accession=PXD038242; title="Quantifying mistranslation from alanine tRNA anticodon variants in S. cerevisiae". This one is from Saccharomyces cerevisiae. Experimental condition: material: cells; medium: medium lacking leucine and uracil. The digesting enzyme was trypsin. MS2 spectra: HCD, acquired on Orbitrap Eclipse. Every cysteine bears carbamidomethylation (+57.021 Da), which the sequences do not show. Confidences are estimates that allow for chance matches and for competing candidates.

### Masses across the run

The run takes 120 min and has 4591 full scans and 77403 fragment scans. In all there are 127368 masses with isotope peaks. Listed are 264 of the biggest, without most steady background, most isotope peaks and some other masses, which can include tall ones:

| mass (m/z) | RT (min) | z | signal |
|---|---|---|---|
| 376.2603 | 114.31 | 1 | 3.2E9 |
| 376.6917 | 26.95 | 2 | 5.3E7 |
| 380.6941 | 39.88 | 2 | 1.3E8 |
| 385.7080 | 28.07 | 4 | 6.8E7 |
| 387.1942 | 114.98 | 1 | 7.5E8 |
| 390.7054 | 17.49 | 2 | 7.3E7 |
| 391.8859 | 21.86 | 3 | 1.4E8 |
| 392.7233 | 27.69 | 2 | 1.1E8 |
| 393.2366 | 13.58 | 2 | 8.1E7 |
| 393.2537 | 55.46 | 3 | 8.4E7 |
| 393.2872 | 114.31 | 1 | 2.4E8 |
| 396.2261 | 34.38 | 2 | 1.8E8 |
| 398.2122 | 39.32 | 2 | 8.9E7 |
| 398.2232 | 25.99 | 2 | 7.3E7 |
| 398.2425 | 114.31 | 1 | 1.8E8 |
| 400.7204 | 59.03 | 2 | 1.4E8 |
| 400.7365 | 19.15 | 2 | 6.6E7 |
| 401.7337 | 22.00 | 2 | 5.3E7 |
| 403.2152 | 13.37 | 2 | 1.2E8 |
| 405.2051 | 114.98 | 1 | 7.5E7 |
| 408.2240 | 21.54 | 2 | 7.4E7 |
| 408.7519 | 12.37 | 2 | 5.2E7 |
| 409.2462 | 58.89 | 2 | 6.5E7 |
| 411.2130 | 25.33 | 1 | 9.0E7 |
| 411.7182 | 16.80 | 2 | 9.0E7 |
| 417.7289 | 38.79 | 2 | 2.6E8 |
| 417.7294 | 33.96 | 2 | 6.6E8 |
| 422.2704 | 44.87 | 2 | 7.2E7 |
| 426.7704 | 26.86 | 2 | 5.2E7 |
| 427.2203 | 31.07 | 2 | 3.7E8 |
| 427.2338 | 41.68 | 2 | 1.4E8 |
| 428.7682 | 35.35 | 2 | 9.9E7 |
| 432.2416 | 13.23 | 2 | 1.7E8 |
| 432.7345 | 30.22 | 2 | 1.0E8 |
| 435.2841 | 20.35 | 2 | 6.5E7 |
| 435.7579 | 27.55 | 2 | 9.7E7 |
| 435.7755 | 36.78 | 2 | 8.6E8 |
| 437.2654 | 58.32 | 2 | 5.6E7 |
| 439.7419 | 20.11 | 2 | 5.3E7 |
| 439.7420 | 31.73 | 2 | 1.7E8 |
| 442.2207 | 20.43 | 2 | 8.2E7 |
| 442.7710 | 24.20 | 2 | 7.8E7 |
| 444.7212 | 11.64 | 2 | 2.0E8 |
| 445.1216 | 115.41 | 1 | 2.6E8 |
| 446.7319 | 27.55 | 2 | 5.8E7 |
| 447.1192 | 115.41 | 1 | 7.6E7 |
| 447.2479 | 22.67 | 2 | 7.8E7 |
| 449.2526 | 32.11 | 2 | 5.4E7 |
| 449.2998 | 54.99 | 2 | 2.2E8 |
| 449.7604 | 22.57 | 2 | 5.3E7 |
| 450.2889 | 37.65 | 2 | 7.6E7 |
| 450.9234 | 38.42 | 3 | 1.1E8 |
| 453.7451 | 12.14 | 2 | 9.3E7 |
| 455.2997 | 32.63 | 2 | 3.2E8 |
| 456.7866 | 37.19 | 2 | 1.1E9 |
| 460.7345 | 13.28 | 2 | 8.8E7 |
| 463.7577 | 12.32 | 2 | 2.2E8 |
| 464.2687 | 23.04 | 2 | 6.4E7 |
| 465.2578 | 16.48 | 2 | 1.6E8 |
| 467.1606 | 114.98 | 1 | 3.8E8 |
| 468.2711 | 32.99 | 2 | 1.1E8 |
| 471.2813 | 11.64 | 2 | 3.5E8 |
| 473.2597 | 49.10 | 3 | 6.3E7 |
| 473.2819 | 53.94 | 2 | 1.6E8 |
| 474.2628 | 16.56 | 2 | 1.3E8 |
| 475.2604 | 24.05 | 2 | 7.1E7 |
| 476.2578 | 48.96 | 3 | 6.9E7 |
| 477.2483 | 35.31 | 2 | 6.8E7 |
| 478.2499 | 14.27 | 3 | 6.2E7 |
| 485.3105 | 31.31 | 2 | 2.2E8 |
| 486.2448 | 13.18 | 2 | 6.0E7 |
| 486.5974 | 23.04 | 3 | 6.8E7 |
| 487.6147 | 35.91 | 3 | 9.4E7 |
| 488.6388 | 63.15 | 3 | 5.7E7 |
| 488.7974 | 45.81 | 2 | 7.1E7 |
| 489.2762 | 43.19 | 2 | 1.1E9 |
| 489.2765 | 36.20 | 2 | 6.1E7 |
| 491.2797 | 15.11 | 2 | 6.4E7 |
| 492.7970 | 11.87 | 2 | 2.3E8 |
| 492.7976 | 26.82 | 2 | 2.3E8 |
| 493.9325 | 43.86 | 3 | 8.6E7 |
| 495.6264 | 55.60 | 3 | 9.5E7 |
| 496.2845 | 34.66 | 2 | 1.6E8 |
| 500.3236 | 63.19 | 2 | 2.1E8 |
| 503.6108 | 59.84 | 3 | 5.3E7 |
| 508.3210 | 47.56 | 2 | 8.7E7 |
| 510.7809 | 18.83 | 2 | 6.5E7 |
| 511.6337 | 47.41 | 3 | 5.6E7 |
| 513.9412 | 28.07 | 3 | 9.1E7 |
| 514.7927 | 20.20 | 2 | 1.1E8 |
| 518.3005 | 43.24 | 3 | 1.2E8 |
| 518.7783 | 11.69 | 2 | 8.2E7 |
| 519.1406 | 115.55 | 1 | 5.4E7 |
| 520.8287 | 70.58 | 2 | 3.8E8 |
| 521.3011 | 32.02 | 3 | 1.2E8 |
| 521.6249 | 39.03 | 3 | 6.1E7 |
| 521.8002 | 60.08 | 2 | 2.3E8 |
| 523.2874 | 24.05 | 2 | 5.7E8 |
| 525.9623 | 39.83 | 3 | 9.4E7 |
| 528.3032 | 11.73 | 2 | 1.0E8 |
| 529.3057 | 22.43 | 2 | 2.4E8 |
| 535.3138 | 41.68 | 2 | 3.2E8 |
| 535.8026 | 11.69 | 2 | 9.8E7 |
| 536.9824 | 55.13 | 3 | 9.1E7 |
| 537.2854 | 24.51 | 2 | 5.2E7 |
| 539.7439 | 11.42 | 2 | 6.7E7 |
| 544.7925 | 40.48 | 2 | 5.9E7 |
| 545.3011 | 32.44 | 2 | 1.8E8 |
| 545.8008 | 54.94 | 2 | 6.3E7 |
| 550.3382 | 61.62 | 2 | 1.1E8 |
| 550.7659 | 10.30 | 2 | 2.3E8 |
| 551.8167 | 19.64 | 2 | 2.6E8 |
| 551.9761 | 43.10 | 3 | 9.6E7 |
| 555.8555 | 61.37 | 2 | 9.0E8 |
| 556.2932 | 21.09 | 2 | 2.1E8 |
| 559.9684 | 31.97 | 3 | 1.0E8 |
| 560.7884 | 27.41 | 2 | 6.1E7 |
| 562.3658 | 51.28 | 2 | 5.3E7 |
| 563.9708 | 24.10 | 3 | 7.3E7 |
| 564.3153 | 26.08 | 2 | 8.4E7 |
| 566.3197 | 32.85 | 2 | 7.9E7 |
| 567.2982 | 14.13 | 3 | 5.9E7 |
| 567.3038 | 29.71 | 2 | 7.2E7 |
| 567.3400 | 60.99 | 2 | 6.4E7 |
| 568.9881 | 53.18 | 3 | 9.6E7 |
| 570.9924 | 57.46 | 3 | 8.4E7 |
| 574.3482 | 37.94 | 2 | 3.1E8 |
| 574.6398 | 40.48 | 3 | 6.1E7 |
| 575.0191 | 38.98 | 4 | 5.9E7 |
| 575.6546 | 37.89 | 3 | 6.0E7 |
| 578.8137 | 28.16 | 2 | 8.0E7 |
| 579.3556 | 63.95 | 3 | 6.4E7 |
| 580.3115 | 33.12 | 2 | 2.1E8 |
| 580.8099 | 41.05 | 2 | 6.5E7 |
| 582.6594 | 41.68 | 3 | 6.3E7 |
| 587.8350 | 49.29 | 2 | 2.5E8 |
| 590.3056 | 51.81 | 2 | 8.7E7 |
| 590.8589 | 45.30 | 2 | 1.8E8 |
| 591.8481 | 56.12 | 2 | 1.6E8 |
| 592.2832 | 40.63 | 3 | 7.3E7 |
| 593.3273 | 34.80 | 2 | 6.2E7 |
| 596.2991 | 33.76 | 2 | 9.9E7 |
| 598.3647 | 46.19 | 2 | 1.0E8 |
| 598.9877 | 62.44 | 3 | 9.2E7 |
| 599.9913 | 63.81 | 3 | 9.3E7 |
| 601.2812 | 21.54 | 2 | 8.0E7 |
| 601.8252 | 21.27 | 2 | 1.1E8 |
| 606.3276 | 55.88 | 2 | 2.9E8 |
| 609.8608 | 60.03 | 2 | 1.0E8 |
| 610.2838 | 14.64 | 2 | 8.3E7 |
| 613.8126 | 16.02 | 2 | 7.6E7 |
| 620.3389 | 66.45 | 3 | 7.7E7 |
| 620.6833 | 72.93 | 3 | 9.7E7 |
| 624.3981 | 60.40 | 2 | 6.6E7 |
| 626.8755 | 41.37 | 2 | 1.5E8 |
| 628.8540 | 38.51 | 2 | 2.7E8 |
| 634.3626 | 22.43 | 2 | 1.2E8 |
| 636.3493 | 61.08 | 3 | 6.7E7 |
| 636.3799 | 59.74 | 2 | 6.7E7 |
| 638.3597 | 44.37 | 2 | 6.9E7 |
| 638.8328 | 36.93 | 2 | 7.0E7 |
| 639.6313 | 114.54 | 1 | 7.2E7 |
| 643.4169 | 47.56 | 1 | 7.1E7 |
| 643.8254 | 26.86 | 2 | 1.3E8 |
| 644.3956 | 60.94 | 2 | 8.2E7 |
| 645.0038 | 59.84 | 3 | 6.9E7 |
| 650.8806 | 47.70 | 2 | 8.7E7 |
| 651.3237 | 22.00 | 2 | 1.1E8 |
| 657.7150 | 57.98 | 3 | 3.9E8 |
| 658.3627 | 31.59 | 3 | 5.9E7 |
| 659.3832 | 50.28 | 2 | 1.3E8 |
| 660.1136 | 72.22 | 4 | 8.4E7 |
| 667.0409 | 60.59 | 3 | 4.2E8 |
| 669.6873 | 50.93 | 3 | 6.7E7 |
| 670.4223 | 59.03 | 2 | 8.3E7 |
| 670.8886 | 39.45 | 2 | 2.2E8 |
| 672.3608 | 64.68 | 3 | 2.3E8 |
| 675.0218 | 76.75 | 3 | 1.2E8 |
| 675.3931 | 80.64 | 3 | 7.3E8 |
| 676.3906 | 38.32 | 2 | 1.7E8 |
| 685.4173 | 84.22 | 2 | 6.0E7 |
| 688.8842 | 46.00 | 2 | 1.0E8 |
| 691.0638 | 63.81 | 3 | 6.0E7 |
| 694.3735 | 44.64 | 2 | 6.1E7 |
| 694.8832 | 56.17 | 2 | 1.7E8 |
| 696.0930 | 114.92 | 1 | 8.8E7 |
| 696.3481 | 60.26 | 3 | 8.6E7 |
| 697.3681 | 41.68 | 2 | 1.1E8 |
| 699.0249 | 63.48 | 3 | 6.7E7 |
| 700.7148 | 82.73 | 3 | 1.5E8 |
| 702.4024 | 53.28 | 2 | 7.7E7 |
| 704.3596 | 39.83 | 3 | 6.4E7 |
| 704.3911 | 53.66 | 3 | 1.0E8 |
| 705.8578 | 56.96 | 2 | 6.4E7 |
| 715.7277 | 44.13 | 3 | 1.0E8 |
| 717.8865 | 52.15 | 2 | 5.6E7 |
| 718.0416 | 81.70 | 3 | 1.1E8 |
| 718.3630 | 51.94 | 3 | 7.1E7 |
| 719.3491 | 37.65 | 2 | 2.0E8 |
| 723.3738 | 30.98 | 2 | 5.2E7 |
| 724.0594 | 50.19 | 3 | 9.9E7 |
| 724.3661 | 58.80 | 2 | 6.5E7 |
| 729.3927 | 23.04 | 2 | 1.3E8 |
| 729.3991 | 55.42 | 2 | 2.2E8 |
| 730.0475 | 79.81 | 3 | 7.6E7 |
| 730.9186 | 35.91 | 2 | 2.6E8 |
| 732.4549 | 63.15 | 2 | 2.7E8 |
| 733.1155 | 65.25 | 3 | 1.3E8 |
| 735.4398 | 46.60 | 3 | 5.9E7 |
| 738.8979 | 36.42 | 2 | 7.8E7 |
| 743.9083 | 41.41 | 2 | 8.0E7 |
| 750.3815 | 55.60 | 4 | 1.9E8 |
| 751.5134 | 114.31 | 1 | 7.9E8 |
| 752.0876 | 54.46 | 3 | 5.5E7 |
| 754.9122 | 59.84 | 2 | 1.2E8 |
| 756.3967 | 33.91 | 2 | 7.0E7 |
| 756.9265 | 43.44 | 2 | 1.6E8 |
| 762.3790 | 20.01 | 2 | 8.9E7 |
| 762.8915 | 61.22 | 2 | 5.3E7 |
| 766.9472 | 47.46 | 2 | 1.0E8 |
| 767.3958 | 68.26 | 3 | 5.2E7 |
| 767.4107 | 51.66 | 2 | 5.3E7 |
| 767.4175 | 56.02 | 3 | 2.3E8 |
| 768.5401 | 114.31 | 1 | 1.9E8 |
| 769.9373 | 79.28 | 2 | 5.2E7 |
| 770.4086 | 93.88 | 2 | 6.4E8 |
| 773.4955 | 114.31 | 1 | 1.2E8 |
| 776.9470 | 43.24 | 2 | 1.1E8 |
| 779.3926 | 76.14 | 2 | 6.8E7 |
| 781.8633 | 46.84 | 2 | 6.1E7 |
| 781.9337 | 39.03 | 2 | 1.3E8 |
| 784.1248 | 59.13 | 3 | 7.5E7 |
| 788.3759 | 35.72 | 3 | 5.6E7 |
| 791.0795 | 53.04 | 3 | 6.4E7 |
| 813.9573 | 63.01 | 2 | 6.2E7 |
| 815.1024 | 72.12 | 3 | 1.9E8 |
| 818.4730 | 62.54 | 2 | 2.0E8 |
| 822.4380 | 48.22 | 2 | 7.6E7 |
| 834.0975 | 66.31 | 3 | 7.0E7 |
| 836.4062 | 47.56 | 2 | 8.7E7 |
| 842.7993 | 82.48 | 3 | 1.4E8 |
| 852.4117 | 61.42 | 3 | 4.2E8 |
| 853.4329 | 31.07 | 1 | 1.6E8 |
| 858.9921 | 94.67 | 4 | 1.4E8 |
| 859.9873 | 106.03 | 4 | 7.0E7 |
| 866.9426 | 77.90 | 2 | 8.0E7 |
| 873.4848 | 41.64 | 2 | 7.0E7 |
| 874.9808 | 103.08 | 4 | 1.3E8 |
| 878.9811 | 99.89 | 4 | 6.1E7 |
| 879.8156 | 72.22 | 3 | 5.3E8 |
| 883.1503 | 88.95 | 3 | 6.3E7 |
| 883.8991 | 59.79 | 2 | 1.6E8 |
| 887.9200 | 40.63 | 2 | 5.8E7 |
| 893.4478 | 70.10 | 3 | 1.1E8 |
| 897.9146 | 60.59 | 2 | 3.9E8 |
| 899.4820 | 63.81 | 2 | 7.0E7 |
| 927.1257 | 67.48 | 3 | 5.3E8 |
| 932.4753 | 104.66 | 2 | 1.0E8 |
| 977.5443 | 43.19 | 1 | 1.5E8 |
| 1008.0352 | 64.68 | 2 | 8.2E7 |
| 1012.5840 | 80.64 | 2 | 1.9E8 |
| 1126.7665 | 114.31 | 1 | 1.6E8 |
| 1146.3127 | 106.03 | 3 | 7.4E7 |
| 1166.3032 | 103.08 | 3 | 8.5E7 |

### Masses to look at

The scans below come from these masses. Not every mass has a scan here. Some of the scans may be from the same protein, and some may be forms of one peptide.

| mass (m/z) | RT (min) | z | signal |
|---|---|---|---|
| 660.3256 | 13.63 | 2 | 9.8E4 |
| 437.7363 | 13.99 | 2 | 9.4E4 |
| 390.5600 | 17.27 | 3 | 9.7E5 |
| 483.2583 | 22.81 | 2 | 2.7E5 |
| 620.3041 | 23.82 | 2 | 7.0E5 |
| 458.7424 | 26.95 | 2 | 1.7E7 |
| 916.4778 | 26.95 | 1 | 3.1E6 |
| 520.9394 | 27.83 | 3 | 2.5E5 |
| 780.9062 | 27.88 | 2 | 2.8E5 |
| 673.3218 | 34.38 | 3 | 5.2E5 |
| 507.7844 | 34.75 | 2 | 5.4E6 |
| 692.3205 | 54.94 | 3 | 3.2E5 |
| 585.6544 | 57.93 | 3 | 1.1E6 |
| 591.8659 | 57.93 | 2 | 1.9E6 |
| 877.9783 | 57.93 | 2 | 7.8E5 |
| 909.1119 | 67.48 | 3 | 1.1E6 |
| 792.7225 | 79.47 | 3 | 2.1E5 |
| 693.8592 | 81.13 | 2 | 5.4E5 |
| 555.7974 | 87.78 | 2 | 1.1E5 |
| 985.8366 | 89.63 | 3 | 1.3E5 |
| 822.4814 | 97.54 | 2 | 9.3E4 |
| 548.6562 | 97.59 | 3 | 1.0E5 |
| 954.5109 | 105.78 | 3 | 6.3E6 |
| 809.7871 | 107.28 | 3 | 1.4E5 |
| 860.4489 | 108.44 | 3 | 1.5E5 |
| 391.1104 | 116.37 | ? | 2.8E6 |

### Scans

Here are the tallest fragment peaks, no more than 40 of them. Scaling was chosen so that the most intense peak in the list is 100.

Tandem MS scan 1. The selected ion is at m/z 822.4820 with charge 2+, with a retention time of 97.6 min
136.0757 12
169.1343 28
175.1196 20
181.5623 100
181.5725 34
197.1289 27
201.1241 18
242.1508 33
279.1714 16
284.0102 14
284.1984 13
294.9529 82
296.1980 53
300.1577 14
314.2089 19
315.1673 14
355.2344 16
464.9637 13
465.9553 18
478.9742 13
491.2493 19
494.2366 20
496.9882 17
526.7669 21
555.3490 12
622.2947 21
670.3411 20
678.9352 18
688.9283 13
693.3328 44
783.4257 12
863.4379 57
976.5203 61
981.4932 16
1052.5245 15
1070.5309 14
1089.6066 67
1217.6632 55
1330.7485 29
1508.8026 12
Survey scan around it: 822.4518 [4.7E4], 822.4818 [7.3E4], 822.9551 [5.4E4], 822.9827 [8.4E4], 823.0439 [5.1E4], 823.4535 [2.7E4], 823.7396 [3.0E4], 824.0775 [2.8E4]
Explained peaks: 175.1196 = y1+ +R, 494.2366 = y4+ +GFD, 622.2947 = y5+ +Q, 693.3328 = y6+ +A, 863.4379 = y7+ +K[Acetyl], 976.5203 = y8+ +L, 1089.6066 = y9+ +L, 1217.6632 = y10+ +Q, 1330.7485 = y11+ +L, 201.1241 = b2+ +IS, 314.2089 = b3+ +I, 555.3490 = b5+ +LQ, 296.1980 = b3-H2O+, 242.1508 = internal-LQ, 284.1984 = internal-LK[Acetyl], 355.2344 = internal-ILQ
Assignment: ISILQLLK[Acetyl]AQGFDR
Estimated confidence: 0.99

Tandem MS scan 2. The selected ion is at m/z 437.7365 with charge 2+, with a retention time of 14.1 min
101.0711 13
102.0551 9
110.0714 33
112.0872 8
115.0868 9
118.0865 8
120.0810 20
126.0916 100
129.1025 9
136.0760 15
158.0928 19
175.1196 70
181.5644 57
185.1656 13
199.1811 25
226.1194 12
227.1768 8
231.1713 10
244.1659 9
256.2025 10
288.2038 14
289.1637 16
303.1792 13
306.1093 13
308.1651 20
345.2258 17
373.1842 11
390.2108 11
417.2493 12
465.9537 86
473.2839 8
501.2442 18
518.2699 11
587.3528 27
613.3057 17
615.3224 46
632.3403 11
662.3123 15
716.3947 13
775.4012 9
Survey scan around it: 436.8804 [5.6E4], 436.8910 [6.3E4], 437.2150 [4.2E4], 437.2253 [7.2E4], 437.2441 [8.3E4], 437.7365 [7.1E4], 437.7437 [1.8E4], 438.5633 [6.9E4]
Explained peaks: 175.1196 = y1+ +R, 288.2038 = y2+ +I, 417.2493 = y3+ +E, 587.3528 = y4+ +K[Acetyl], 716.3947 = y5+ +E, 158.0928 = y1-NH3+, 102.0551 = immonium E, 112.0872 = immonium R-NH3, 126.0916 = immonium K(ac)-NH3
Assignment: ASEK[Acetyl]EIR
Estimated confidence: 0.98

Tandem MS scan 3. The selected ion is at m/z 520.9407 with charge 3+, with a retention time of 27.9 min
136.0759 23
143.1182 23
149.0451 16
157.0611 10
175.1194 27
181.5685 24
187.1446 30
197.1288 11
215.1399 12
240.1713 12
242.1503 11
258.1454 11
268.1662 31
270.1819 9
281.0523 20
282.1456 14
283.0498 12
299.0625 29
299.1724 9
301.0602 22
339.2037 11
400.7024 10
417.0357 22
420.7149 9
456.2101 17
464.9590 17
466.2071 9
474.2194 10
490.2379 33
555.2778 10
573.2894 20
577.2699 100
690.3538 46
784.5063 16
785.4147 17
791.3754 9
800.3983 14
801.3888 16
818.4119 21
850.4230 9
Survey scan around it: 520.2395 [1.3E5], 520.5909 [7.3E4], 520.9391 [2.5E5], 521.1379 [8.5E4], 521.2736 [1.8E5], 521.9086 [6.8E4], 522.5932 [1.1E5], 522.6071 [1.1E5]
Explained peaks: 175.1194 = y1+ +R, 490.2379 = y4+ +SNN, 577.2699 = y5+ +S, 690.3538 = y6+ +L, 818.4119 = y7+ +Q, 474.2194 = b4+, 573.2894 = b5+ +V, 800.3983 = y7-H2O+, 801.3888 = y7-NH3+, 400.7024 = y7-H2O++, 456.2101 = b4-H2O+, 555.2778 = b5-H2O+, 242.1503 = internal-QL, 270.1819 = internal-K[Acetyl]V, 299.1724 = internal-K[Acetyl]Q, 143.1182 = immonium K(ac)
Assignment: SDTK[Acetyl]VK[Acetyl]QLSSNNR
Estimated confidence: 0.90

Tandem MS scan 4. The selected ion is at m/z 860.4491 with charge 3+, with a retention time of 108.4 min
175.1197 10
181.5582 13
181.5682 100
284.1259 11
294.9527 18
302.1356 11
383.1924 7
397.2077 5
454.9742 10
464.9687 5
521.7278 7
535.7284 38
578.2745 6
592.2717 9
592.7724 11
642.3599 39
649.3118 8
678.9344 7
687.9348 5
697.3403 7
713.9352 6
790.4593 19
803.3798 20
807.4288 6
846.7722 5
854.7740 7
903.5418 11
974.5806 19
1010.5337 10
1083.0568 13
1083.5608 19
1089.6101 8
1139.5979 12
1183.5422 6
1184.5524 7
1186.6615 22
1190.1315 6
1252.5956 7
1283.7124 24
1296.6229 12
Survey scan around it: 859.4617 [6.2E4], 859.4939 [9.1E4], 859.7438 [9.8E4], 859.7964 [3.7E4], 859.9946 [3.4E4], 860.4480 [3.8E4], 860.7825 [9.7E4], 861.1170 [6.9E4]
Explained peaks: none
Assignment: no confident match

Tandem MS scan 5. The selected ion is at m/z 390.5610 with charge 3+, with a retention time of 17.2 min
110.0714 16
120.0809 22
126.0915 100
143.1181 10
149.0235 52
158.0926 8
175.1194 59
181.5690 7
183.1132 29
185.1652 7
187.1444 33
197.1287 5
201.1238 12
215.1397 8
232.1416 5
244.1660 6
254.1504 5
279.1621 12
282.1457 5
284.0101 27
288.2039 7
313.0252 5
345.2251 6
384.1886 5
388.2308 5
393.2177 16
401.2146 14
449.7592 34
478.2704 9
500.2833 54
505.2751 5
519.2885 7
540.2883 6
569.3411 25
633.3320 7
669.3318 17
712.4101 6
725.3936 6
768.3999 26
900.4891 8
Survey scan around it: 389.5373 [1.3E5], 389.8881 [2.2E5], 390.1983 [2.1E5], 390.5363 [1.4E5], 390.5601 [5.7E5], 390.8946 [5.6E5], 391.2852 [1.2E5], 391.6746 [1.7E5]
Explained peaks: 175.1194 = y1+ +R, 401.2146 = y3+ +PE, 279.1621 = y4++ +R, 393.2177 = y6++ +VE, 449.7592 = y7++ +I, 500.2833 = y8++ +T, 158.0926 = y1-NH3+, 384.1886 = y3-NH3+, 540.2883 = y4-NH3+, 669.3318 = y5-NH3+, 768.3999 = y6-NH3+, 254.1504 = b2-H2O+, 143.1181 = a1+, 244.1660 = a2+, 126.0915 = immonium K(ac)-NH3
Assignment: K[Acetyl]TIVERPER
Estimated confidence: 0.95

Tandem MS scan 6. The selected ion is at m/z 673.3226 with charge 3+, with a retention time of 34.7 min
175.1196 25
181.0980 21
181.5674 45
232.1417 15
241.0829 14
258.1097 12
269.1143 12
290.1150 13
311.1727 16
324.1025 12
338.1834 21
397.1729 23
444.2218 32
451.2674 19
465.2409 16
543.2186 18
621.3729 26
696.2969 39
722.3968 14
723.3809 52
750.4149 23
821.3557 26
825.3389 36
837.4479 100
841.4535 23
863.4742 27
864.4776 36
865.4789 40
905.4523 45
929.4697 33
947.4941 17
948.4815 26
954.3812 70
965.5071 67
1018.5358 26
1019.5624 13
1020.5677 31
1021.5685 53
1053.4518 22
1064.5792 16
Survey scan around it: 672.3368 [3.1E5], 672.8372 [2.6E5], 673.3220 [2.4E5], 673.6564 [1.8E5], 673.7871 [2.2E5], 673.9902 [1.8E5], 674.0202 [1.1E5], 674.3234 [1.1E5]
Explained peaks: 175.1196 = y1+ +R, 338.1834 = y2+ +Y, 451.2674 = y3+ +I, 621.3729 = y4+ +K[Acetyl], 750.4149 = y5+ +E, 837.4479 = y6+ +S, 965.5071 = y7+ +Q, 1064.5792 = y8+ +V, 696.2969 = b6+, 825.3389 = b7+ +E, 954.3812 = b8+ +E, 1053.4518 = b9+ +V, 947.4941 = y7-H2O+, 948.4815 = y7-NH3+
Assignment: DHTGDK[Acetyl]EEVQSEK[Acetyl]IYR
Estimated confidence: 0.90

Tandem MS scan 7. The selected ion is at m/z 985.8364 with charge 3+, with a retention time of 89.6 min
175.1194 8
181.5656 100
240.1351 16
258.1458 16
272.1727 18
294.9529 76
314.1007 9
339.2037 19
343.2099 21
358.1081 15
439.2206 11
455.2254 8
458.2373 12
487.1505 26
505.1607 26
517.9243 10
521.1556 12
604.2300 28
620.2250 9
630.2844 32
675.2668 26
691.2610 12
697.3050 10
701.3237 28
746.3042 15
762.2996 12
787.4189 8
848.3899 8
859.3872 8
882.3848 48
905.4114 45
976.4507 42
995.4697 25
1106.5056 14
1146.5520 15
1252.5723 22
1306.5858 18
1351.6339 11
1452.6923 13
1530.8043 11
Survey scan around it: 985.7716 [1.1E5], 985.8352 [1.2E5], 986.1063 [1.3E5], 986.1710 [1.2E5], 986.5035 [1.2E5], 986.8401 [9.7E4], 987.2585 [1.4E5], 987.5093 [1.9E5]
Explained peaks: 439.2206 = y3+ +YEK, 697.3050 = y5+ +EE, 882.3848 = y7+ +GQ, 995.4697 = y8+ +L, 1252.5723 = y10+ +EQ, 1351.6339 = y11+ +V, 1452.6923 = y12+ +T, 258.1458 = b3+ +GLS, 1106.5056 = y9-NH3+, 240.1351 = b3-H2O+, 339.2037 = b4-H2O+
Assignment: GLSVVDTYAILSNK[Acetyl]TVEQLGQEEYEK
Estimated confidence: 0.90

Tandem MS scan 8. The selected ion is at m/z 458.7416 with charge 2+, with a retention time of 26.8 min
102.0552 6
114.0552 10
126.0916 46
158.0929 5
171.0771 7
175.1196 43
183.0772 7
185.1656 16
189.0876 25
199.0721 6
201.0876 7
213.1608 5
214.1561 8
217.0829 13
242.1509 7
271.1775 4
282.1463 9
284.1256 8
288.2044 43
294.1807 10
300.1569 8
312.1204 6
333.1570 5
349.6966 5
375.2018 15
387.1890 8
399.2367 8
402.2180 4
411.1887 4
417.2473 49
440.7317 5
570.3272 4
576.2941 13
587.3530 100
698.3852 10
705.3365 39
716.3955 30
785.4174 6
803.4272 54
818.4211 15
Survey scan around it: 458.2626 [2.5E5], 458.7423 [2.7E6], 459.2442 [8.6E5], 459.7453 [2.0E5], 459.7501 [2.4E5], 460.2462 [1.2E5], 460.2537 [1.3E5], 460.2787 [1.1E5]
Against scan 2, this peptide measures about 42.01 Da heavier. The peaks in common include scan 2's y1+, y2+, y3+, y4+ and y5+.
Explained peaks: 175.1196 = y1+ +R, 288.2044 = y2+ +I, 417.2473 = y3+ +E, 587.3530 = y4+ +K[Acetyl], 294.1807 = y4++, 716.3955 = y5+ +E, 803.4272 = y6+ +S, 402.2180 = y6++, 114.0552 = b1+ +[Acetyl]-A, 201.0876 = b2+ +S, 158.0929 = y1-NH3+, 271.1775 = y2-NH3+, 399.2367 = y3-H2O+, 570.3272 = y4-NH3+, 698.3852 = y5-H2O+, 349.6966 = y5-H2O++, 785.4174 = y6-H2O+, 183.0772 = b2-H2O+, 312.1204 = b3-H2O+, 189.0876 = internal-SE-CO, 199.0721 = internal-SE-H2O, 217.0829 = internal-SE, 282.1463 = internal-EK[Acetyl]-H2O, 300.1569 = internal-EK[Acetyl], 387.1890 = internal-SEK[Acetyl], 102.0552 = immonium E, 126.0916 = immonium K(ac)-NH3
Assignment: [Acetyl]-ASEK[Acetyl]EIR
Estimated confidence: 0.99

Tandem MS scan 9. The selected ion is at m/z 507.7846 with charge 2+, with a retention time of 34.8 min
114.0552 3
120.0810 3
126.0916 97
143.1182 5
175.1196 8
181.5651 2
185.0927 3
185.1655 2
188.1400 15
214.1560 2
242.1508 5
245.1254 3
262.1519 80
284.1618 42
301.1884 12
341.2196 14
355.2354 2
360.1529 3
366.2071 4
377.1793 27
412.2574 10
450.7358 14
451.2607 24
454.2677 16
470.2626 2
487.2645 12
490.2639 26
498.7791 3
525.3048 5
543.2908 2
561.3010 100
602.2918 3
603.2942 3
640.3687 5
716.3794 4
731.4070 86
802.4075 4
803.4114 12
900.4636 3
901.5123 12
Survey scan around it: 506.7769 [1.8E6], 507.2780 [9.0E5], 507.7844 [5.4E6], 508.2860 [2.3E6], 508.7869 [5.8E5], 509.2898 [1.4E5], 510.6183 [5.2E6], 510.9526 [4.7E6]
Explained peaks: 175.1196 = y1+ +R, 470.2626 = y8-H2O++, 498.7791 = p-H2O++, 126.0916 = immonium K(ac)-NH3, 143.1182 = immonium K(ac)
Assignment: GELALK[Acetyl]DAR
Estimated confidence: 0.45

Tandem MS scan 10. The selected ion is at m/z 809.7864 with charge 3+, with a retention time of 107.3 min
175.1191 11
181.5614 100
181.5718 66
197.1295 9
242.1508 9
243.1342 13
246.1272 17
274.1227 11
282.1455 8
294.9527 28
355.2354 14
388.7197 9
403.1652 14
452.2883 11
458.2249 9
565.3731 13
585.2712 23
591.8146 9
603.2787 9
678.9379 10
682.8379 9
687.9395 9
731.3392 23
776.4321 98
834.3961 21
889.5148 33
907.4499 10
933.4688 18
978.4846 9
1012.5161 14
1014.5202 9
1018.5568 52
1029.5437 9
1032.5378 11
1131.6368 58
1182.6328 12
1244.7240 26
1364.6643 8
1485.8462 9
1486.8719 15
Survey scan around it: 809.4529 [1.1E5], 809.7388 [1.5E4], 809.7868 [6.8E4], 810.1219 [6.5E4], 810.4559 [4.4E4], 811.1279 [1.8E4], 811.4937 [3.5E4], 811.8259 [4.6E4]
Explained peaks: 175.1191 = y1+ +R, 776.4321 = y6+, 388.7197 = y6++, 889.5148 = y7+ +I, 1018.5568 = y8+ +E, 1131.6368 = y9+ +L, 1244.7240 = y10+ +L, 274.1227 = b2+ +CL, 403.1652 = b3+ +E, 603.2787 = b5+ +TV, 731.3392 = b6+ +Q, 1012.5161 = b9+ +PIA, 1182.6328 = b10+ +K[Acetyl], 591.8146 = b10++, 282.1455 = y4-NH3++, 585.2712 = b5-H2O+, 246.1272 = a2+, 197.1295 = internal-PV, 242.1508 = internal-AK[Acetyl], 243.1342 = internal-LE, 355.2354 = internal-IAK[Acetyl], 452.2883 = internal-PIAK[Acetyl], 458.2249 = internal-ETVQ, 565.3731 = internal-PIAK[Acetyl]L
Assignment: CLETVQPIAK[Acetyl]LLEIPVYLER picked at isotope +1
Estimated confidence: 0.99

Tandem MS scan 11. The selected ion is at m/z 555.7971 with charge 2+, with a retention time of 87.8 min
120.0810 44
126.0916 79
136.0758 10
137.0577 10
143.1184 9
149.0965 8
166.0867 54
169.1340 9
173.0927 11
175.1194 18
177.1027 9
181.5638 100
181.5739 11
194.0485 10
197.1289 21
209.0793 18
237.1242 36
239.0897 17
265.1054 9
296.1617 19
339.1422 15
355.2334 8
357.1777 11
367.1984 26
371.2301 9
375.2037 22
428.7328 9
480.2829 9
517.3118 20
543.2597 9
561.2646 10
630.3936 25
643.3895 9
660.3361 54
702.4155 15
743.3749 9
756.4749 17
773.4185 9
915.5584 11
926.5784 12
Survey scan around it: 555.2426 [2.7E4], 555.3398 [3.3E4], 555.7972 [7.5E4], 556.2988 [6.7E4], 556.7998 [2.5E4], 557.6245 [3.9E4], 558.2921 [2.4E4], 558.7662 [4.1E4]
Explained peaks: 166.0867 = y1+ +F, 237.1242 = y2+ +A, 375.2037 = b3+ +GFK[Acetyl], 561.2646 = b5+ +AD, 660.3361 = b6+ +V, 773.4185 = b7+ +L, 543.2597 = b5-H2O+, 428.7328 = b8-H2O++, 177.1027 = a2+, 357.1777 = internal-K[Acetyl]AD, 120.0810 = immonium F, 126.0916 = immonium K(ac)-NH3, 143.1184 = immonium K(ac)
Assignment: GFK[Acetyl]ADVLTAF
Estimated confidence: 0.98

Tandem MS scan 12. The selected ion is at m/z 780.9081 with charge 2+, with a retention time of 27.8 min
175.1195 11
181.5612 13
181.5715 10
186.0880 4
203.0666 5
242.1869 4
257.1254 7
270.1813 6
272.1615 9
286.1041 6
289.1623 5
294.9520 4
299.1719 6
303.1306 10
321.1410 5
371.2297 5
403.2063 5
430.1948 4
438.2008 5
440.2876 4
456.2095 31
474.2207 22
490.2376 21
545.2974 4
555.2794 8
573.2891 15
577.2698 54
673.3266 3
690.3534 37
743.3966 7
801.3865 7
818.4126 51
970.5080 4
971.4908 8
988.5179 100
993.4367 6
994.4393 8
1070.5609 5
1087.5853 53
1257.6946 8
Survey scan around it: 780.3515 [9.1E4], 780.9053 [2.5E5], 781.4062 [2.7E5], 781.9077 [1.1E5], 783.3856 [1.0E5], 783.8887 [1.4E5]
The same neutral mass as scan 3, at another charge and at about the same time. Shared peaks include that scan's b4+, b5+, y1+, y4+, y5+, y6+ and y7+.
Explained peaks: 175.1195 = y1+ +R, 289.1623 = y2+ +N, 403.2063 = y3+ +N, 490.2376 = y4+ +S, 577.2698 = y5+ +S, 690.3534 = y6+ +L, 818.4126 = y7+ +Q, 988.5179 = y8+ +K[Acetyl], 1087.5853 = y9+ +V, 1257.6946 = y10+ +K[Acetyl], 203.0666 = b2+ +SD, 474.2207 = b4+ +TK[Acetyl], 573.2891 = b5+ +V, 743.3966 = b6+ +K[Acetyl], 673.3266 = y6-NH3+, 801.3865 = y7-NH3+, 970.5080 = y8-H2O+, 971.4908 = y8-NH3+, 1070.5609 = y9-NH3+, 286.1041 = b3-H2O+, 456.2095 = b4-H2O+, 555.2794 = b5-H2O+, 545.2974 = a5+, 242.1869 = internal-K[Acetyl]V-CO, 270.1813 = internal-K[Acetyl]V, 272.1615 = internal-TK[Acetyl], 299.1719 = internal-K[Acetyl]Q, 371.2297 = internal-TK[Acetyl]V, 440.2876 = internal-K[Acetyl]VK[Acetyl]
Assignment: SDTK[Acetyl]VK[Acetyl]QLSSNNR
Estimated confidence: 0.90

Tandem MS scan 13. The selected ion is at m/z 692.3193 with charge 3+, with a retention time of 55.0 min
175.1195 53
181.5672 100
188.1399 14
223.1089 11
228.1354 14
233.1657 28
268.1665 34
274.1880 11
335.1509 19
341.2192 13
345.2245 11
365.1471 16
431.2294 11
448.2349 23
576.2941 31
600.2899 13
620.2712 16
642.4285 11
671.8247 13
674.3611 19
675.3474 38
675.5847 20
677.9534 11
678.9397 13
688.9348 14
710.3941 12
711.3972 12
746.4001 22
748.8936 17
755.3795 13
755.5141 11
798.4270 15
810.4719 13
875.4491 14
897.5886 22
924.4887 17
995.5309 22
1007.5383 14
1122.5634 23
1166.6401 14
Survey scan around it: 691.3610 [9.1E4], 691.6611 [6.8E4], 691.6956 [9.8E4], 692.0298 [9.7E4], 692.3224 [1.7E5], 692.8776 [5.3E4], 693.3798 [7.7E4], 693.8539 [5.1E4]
Explained peaks: 175.1195 = y1+ +R, 335.1509 = y2+ +C, 448.2349 = y3+ +L, 576.2941 = y4+ +Q, 746.4001 = y5+ +K[Acetyl], 875.4491 = y6+ +E, 233.1657 = a2+
Assignment: FIETFCTDANEK[Acetyl]QLCR picked at isotope +1
Estimated confidence: 0.85

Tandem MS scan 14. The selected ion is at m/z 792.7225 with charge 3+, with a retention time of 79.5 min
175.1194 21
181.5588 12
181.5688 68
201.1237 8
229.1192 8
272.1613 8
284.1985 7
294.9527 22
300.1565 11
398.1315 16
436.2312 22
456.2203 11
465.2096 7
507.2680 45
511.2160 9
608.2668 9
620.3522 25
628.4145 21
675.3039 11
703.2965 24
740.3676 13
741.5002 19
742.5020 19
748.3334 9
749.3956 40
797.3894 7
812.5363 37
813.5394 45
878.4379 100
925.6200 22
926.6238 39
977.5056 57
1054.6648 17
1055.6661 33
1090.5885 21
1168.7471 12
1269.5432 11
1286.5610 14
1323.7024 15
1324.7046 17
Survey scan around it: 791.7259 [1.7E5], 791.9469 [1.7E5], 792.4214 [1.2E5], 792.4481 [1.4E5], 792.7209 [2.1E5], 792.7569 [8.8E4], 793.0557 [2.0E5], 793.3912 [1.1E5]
Explained peaks: 175.1194 = y1+ +R, 436.2312 = y3+ +NF, 507.2680 = y4+ +A, 620.3522 = y5+ +L, 749.3956 = y6+ +E, 878.4379 = y7+ +E, 977.5056 = y8+ +V, 1090.5885 = y9+ +L, 456.2203 = b4+, 740.3676 = b6+ +NK[Acetyl], 797.3894 = b7+ +G, 608.2668 = b11++, 1286.5610 = b12+ +A, 1269.5432 = b12-NH3+, 201.1237 = internal-VE-CO, 229.1192 = internal-VE, 284.1985 = internal-ALV
Assignment: GNNK[Acetyl]NK[Acetyl]GSSDEALVEELANFR
Estimated confidence: 0.80

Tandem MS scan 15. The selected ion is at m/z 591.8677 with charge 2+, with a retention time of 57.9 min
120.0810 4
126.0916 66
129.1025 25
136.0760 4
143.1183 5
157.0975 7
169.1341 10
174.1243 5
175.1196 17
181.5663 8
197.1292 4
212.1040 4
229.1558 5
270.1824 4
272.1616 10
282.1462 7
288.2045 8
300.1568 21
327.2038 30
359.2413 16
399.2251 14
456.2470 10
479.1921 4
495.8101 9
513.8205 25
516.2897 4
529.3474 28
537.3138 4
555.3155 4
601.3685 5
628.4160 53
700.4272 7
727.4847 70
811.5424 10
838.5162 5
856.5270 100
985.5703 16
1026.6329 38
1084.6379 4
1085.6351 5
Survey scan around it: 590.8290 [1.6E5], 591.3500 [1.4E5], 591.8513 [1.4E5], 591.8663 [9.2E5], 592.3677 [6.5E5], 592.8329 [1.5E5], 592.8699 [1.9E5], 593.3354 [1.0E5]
Explained peaks: 175.1196 = y1+ +R, 288.2045 = y2+ +L, 359.2413 = y3+ +A, 529.3474 = y4+ +K[Acetyl], 628.4160 = y5+ +V, 727.4847 = y6+ +V, 856.5270 = y7+ +E, 1026.6329 = y8+ +K[Acetyl], 513.8205 = y8++, 157.0975 = b2+ +GV, 327.2038 = b3+ +K[Acetyl], 456.2470 = b4+ +E, 555.3155 = b5+ +V, 838.5162 = y7-H2O+, 129.1025 = a2+, 270.1824 = internal-VK[Acetyl], 272.1616 = internal-K[Acetyl]E-CO, 282.1462 = internal-K[Acetyl]E-H2O, 300.1568 = internal-K[Acetyl]E, 399.2251 = internal-VK[Acetyl]E, 126.0916 = immonium K(ac)-NH3, 143.1183 = immonium K(ac)
Assignment: GVK[Acetyl]EVVK[Acetyl]ALR
Estimated confidence: 0.90

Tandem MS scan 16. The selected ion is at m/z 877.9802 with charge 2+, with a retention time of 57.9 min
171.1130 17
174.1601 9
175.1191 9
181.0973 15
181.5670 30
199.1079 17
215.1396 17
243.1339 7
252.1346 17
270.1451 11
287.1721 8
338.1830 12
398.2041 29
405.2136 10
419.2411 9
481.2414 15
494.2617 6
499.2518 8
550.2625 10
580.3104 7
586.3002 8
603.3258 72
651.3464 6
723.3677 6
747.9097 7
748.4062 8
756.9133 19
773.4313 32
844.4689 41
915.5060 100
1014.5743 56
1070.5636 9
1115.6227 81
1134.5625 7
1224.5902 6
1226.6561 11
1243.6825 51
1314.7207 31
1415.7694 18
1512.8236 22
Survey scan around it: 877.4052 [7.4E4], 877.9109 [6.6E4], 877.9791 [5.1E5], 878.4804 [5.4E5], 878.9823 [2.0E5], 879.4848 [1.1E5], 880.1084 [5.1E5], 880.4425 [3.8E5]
Explained peaks: 175.1191 = y1+ +R, 419.2411 = y3+ +PF, 603.3258 = y5+ +PS, 773.4313 = y6+ +K[Acetyl], 844.4689 = y7+ +A, 915.5060 = y8+ +A, 1014.5743 = y9+ +V, 1115.6227 = y10+ +T, 1243.6825 = y11+ +Q, 1314.7207 = y12+ +A, 1415.7694 = y13+ +T, 1512.8236 = y14+ +P, 756.9133 = y14++, 243.1339 = b2+ +EL, 586.3002 = y5-NH3+, 1226.6561 = y11-NH3+, 747.9097 = y14-H2O++, 748.4062 = y14-NH3++, 494.2617 = b5-H2O+, 723.3677 = b7-H2O+, 215.1396 = a2+, 171.1130 = internal-VA, 181.0973 = internal-PT-H2O, 199.1079 = internal-PT, 252.1346 = internal-PTA-H2O, 270.1451 = internal-PTA, 398.2041 = internal-PTAQ, 499.2518 = internal-PTAQT
Assignment: ELPTAQTVAAK[Acetyl]PSPFR
Estimated confidence: 0.99

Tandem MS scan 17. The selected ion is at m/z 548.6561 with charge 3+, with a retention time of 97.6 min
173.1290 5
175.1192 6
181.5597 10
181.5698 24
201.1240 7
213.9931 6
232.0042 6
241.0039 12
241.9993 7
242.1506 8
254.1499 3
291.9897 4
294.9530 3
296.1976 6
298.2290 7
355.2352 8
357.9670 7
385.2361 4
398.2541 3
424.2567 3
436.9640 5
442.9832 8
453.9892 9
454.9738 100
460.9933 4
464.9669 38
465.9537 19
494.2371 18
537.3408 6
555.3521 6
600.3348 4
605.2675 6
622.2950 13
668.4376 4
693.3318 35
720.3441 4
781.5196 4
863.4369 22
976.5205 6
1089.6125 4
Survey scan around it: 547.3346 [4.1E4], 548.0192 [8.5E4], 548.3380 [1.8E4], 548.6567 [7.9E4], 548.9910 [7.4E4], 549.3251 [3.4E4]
The same neutral mass as scan 1, in a different charge state and at about the same time. The peaks in common include scan 1's b5+, y1+, y4+, y5+, y6+, y7+, y8+ and y9+.
Explained peaks: 175.1192 = y1+ +R, 494.2371 = y4+ +GFD, 622.2950 = y5+ +Q, 693.3318 = y6+ +A, 863.4369 = y7+ +K[Acetyl], 976.5205 = y8+ +L, 1089.6125 = y9+ +L, 201.1240 = b2+ +IS, 555.3521 = b5+ +ILQ, 668.4376 = b6+ +L, 781.5196 = b7+ +L, 605.2675 = y5-NH3+, 600.3348 = y10-H2O++, 296.1976 = b3-H2O+, 537.3408 = b5-H2O+, 173.1290 = a2+, 355.2352 = internal-ILQ
Assignment: ISILQLLK[Acetyl]AQGFDR
Estimated confidence: 0.99

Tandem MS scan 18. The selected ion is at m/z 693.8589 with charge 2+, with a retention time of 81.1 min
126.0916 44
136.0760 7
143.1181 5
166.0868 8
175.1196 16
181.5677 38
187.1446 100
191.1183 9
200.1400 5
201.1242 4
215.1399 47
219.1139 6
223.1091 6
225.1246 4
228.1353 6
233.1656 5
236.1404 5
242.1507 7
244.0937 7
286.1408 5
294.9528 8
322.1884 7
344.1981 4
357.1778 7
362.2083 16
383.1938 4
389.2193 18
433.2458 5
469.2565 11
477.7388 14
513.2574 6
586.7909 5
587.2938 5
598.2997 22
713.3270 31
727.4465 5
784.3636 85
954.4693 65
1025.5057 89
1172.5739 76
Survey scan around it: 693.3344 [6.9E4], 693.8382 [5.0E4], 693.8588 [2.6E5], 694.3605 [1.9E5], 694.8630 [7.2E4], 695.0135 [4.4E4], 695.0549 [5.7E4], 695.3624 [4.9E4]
Explained peaks: 175.1196 = y1+ +R, 322.1884 = y2+ +F, 469.2565 = y3+ +F, 598.2997 = y4+ +E, 713.3270 = y5+ +D, 784.3636 = y6+ +A, 954.4693 = y7+ +K[Acetyl], 477.7388 = y7++, 1025.5057 = y8+ +A, 513.2574 = y8++, 1172.5739 = y9+ +F, 586.7909 = y9++, 215.1399 = b2+ +TL, 362.2083 = b3+ +F, 433.2458 = b4+ +A, 344.1981 = b3-H2O+, 187.1446 = a2+, 191.1183 = internal-FA-CO, 219.1139 = internal-FA, 242.1507 = internal-AK[Acetyl], 357.1778 = internal-K[Acetyl]AD, 389.2193 = internal-FAK[Acetyl], 126.0916 = immonium K(ac)-NH3, 143.1181 = immonium K(ac), 587.2938 = y9++ iso1
Assignment: TLFAK[Acetyl]ADEFFR
Estimated confidence: 0.99

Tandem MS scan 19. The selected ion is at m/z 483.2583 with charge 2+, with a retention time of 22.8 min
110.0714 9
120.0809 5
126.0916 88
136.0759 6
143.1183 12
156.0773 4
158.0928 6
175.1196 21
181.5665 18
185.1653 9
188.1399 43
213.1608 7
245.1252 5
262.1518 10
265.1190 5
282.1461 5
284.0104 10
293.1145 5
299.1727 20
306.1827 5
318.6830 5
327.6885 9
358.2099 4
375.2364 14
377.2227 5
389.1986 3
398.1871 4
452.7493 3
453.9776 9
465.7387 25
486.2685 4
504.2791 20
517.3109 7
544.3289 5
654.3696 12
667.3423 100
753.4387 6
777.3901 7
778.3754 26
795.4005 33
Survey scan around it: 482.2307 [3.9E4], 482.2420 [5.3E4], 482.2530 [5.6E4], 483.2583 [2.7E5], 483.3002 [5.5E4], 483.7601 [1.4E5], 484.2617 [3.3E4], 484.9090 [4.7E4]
Explained peaks: 175.1196 = y1+ +R, 262.1518 = y2+ +S, 375.2364 = y3+ +L, 504.2791 = y4+ +E, 667.3423 = y5+ +Y, 795.4005 = y6+ +Q, 299.1727 = b2+ +K[Acetyl]Q, 158.0928 = y1-NH3+, 245.1252 = y2-NH3+, 358.2099 = y3-NH3+, 486.2685 = y4-H2O+, 777.3901 = y6-H2O+, 778.3754 = y6-NH3+, 389.1986 = y6-H2O++, 282.1461 = b2-NH3+, 143.1183 = a1+, 265.1190 = internal-YE-CO, 293.1145 = internal-YE, 126.0916 = immonium K(ac)-NH3, 136.0759 = immonium Y
Assignment: K[Acetyl]QYELSR
Estimated confidence: 0.98

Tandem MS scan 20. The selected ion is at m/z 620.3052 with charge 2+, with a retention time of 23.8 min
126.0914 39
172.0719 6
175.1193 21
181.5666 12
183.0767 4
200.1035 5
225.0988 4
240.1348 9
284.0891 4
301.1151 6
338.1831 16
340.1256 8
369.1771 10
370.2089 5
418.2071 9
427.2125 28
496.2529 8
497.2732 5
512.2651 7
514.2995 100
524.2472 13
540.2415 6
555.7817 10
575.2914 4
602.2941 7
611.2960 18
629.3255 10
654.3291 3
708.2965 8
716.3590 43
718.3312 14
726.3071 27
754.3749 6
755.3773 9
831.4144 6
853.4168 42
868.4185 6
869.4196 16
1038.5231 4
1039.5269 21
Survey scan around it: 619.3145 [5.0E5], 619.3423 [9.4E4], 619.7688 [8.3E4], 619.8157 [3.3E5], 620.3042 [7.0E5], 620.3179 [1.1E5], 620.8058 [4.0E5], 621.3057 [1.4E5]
Explained peaks: 175.1193 = y1+ +R, 514.2995 = y4+ +PLE, 629.3255 = y5+ +D, 716.3590 = y6+ +S, 853.4168 = y7+ +H, 427.2125 = y7++, 512.2651 = y8++ +K[Acetyl], 555.7817 = y9++ +S, 524.2472 = b4+, 726.3071 = b6+ +SD, 497.2732 = y4-NH3+, 418.2071 = y7-H2O++, 369.1771 = b3-H2O+, 708.2965 = b6-H2O+, 496.2529 = a4+, 611.2960 = p-H2O++, 225.0988 = internal-HS, 340.1256 = internal-HSD, 126.0914 = immonium K(ac)-NH3
Assignment: [Acetyl]-SSK[Acetyl]HSDPLER
Estimated confidence: 0.99

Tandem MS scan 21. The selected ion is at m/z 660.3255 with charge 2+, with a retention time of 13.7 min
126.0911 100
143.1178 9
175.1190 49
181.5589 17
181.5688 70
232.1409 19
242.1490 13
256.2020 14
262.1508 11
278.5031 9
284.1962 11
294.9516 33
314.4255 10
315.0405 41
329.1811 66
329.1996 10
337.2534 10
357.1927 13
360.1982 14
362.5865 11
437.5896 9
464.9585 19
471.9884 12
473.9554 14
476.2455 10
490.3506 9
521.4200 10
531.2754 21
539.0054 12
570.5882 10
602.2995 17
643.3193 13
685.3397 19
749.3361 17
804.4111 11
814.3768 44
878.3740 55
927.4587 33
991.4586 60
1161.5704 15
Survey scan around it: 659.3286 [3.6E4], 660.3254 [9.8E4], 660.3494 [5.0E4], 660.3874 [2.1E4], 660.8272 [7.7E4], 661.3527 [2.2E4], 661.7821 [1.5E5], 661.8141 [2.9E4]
Explained peaks: 175.1190 = y1+ +R, 232.1409 = y2+ +G, 360.1982 = y3+ +Q, 602.2995 = y5+ +NQ, 749.3361 = y6+ +M[Oxidation], 878.3740 = y7+ +E, 991.4586 = y8+ +L, 1161.5704 = y9+ +K[Acetyl], 329.1811 = b3+ +SAK[Acetyl], 685.3397 = y6-CH4SO+, 927.4587 = y8-CH4SO+, 814.3768 = b7-H2O+, 126.0911 = immonium K(ac)-NH3, 143.1178 = immonium K(ac)
Assignment: SAK[Acetyl]LEM[Oxidation]NQQGR
Estimated confidence: 0.99

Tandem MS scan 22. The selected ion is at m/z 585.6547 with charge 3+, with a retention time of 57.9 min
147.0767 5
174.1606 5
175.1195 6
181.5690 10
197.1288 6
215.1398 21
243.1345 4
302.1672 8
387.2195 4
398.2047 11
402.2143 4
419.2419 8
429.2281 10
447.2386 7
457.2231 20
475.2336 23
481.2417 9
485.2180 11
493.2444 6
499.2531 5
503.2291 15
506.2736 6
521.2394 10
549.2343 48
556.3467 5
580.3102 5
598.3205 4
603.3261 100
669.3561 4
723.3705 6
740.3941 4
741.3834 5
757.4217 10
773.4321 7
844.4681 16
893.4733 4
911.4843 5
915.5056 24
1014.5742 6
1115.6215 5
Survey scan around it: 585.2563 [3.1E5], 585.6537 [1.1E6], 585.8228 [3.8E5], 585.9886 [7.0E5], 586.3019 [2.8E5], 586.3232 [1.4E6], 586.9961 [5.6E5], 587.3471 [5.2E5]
Same neutral mass as scan 16, in a different charge state and at about the same time. Recurring here: scan 16's y1+, y3+, y5+, y6+, y7+, y8+, y9+ and y10+.
Explained peaks: 175.1195 = y1+ +R, 419.2419 = y3+ +PF, 506.2736 = y4+ +S, 603.3261 = y5+ +P, 302.1672 = y5++, 773.4321 = y6+ +K[Acetyl], 387.2195 = y6++, 844.4681 = y7+ +A, 915.5056 = y8+ +A, 1014.5742 = y9+ +V, 1115.6215 = y10+ +T, 243.1345 = b2+ +EL, 741.3834 = b7+, 911.4843 = b9+ +VA, 402.2143 = y3-NH3+, 723.3705 = b7-H2O+, 893.4733 = b9-H2O+, 215.1398 = a2+, 398.2047 = internal-PTAQ, 499.2531 = internal-PTAQT, 598.3205 = internal-PTAQTV
Assignment: ELPTAQTVAAK[Acetyl]PSPFR
Estimated confidence: 0.99

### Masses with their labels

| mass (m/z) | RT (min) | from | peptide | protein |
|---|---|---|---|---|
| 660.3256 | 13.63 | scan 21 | SAK[Acetyl]LEM[Oxidation]NQQGR | HOS3 |
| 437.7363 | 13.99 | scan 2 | ASEK[Acetyl]EIR | ERG20 |
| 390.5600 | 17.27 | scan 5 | K[Acetyl]TIVERPER | HOS3 |
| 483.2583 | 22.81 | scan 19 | K[Acetyl]QYELSR | BRE1 |
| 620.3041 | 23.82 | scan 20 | [Acetyl]-SSK[Acetyl]HSDPLER | HOS3 |
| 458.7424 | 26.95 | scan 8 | [Acetyl]-ASEK[Acetyl]EIR | ERG20 |
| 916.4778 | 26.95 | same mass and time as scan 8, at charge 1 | [Acetyl]-ASEK[Acetyl]EIR | ERG20 |
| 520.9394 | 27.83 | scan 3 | SDTK[Acetyl]VK[Acetyl]QLSSNNR | HOS3 |
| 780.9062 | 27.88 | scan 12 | SDTK[Acetyl]VK[Acetyl]QLSSNNR | HOS3 |
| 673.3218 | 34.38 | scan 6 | DHTGDK[Acetyl]EEVQSEK[Acetyl]IYR | TFC7 |
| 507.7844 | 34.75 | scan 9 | GELALK[Acetyl]DAR (only a guess) | KRT5 of Homo sapiens (or a close relative), a contaminant, if the peptide is right |
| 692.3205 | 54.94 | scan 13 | FIETFCTDANEK[Acetyl]QLCR picked at isotope +1 | BRE1 |
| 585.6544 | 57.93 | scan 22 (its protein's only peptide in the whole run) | ELPTAQTVAAK[Acetyl]PSPFR | PHO90 (rests on one peptide) |
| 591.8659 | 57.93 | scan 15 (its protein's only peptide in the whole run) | GVK[Acetyl]EVVK[Acetyl]ALR | NHP2 (rests on one peptide) |
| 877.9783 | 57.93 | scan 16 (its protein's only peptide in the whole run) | ELPTAQTVAAK[Acetyl]PSPFR | PHO90 (rests on one peptide) |
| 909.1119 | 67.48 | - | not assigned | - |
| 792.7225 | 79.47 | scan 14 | GNNK[Acetyl]NK[Acetyl]GSSDEALVEELANFR (uncertain) | BRE1, if the peptide is right |
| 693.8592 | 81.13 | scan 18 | TLFAK[Acetyl]ADEFFR | HOS3 |
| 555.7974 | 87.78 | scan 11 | GFK[Acetyl]ADVLTAF | ERG20 |
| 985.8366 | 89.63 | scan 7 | GLSVVDTYAILSNK[Acetyl]TVEQLGQEEYEK | ERG20 |
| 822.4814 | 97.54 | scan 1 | ISILQLLK[Acetyl]AQGFDR | TAF3 |
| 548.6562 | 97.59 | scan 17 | ISILQLLK[Acetyl]AQGFDR | TAF3 |
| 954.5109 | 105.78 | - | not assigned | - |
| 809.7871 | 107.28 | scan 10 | CLETVQPIAK[Acetyl]LLEIPVYLER picked at isotope +1 | TFC7 |
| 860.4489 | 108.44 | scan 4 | not assigned | - |
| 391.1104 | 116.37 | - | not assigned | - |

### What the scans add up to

- Scans 2, 7, 8 and 11: 3 peptides of Farnesyl pyrophosphate synthase (ERG20, P08524). These scans cover residues 2-8, 56-81 and 334-343 of its 352 residues.
- Scans 3, 5, 12, 18, 20 and 21: 5 peptides of Histone deacetylase HOS3 (HOS3, Q02959). These scans cover residues 2-11, 66-74, 336-357 and 556-568 of its 697 residues.
- Scans 6 and 10: 2 peptides of Transcription factor tau 55 kDa subunit (TFC7, Q12415). These scans cover residues 69-88 and 407-422 of its 435 residues.
- Scans 13 and 19: 2 peptides of E3 ubiquitin-protein ligase BRE1 (BRE1, Q07457). These scans cover residues 50-56 and 79-94 of its 700 residues. Scan 14 may belong here too.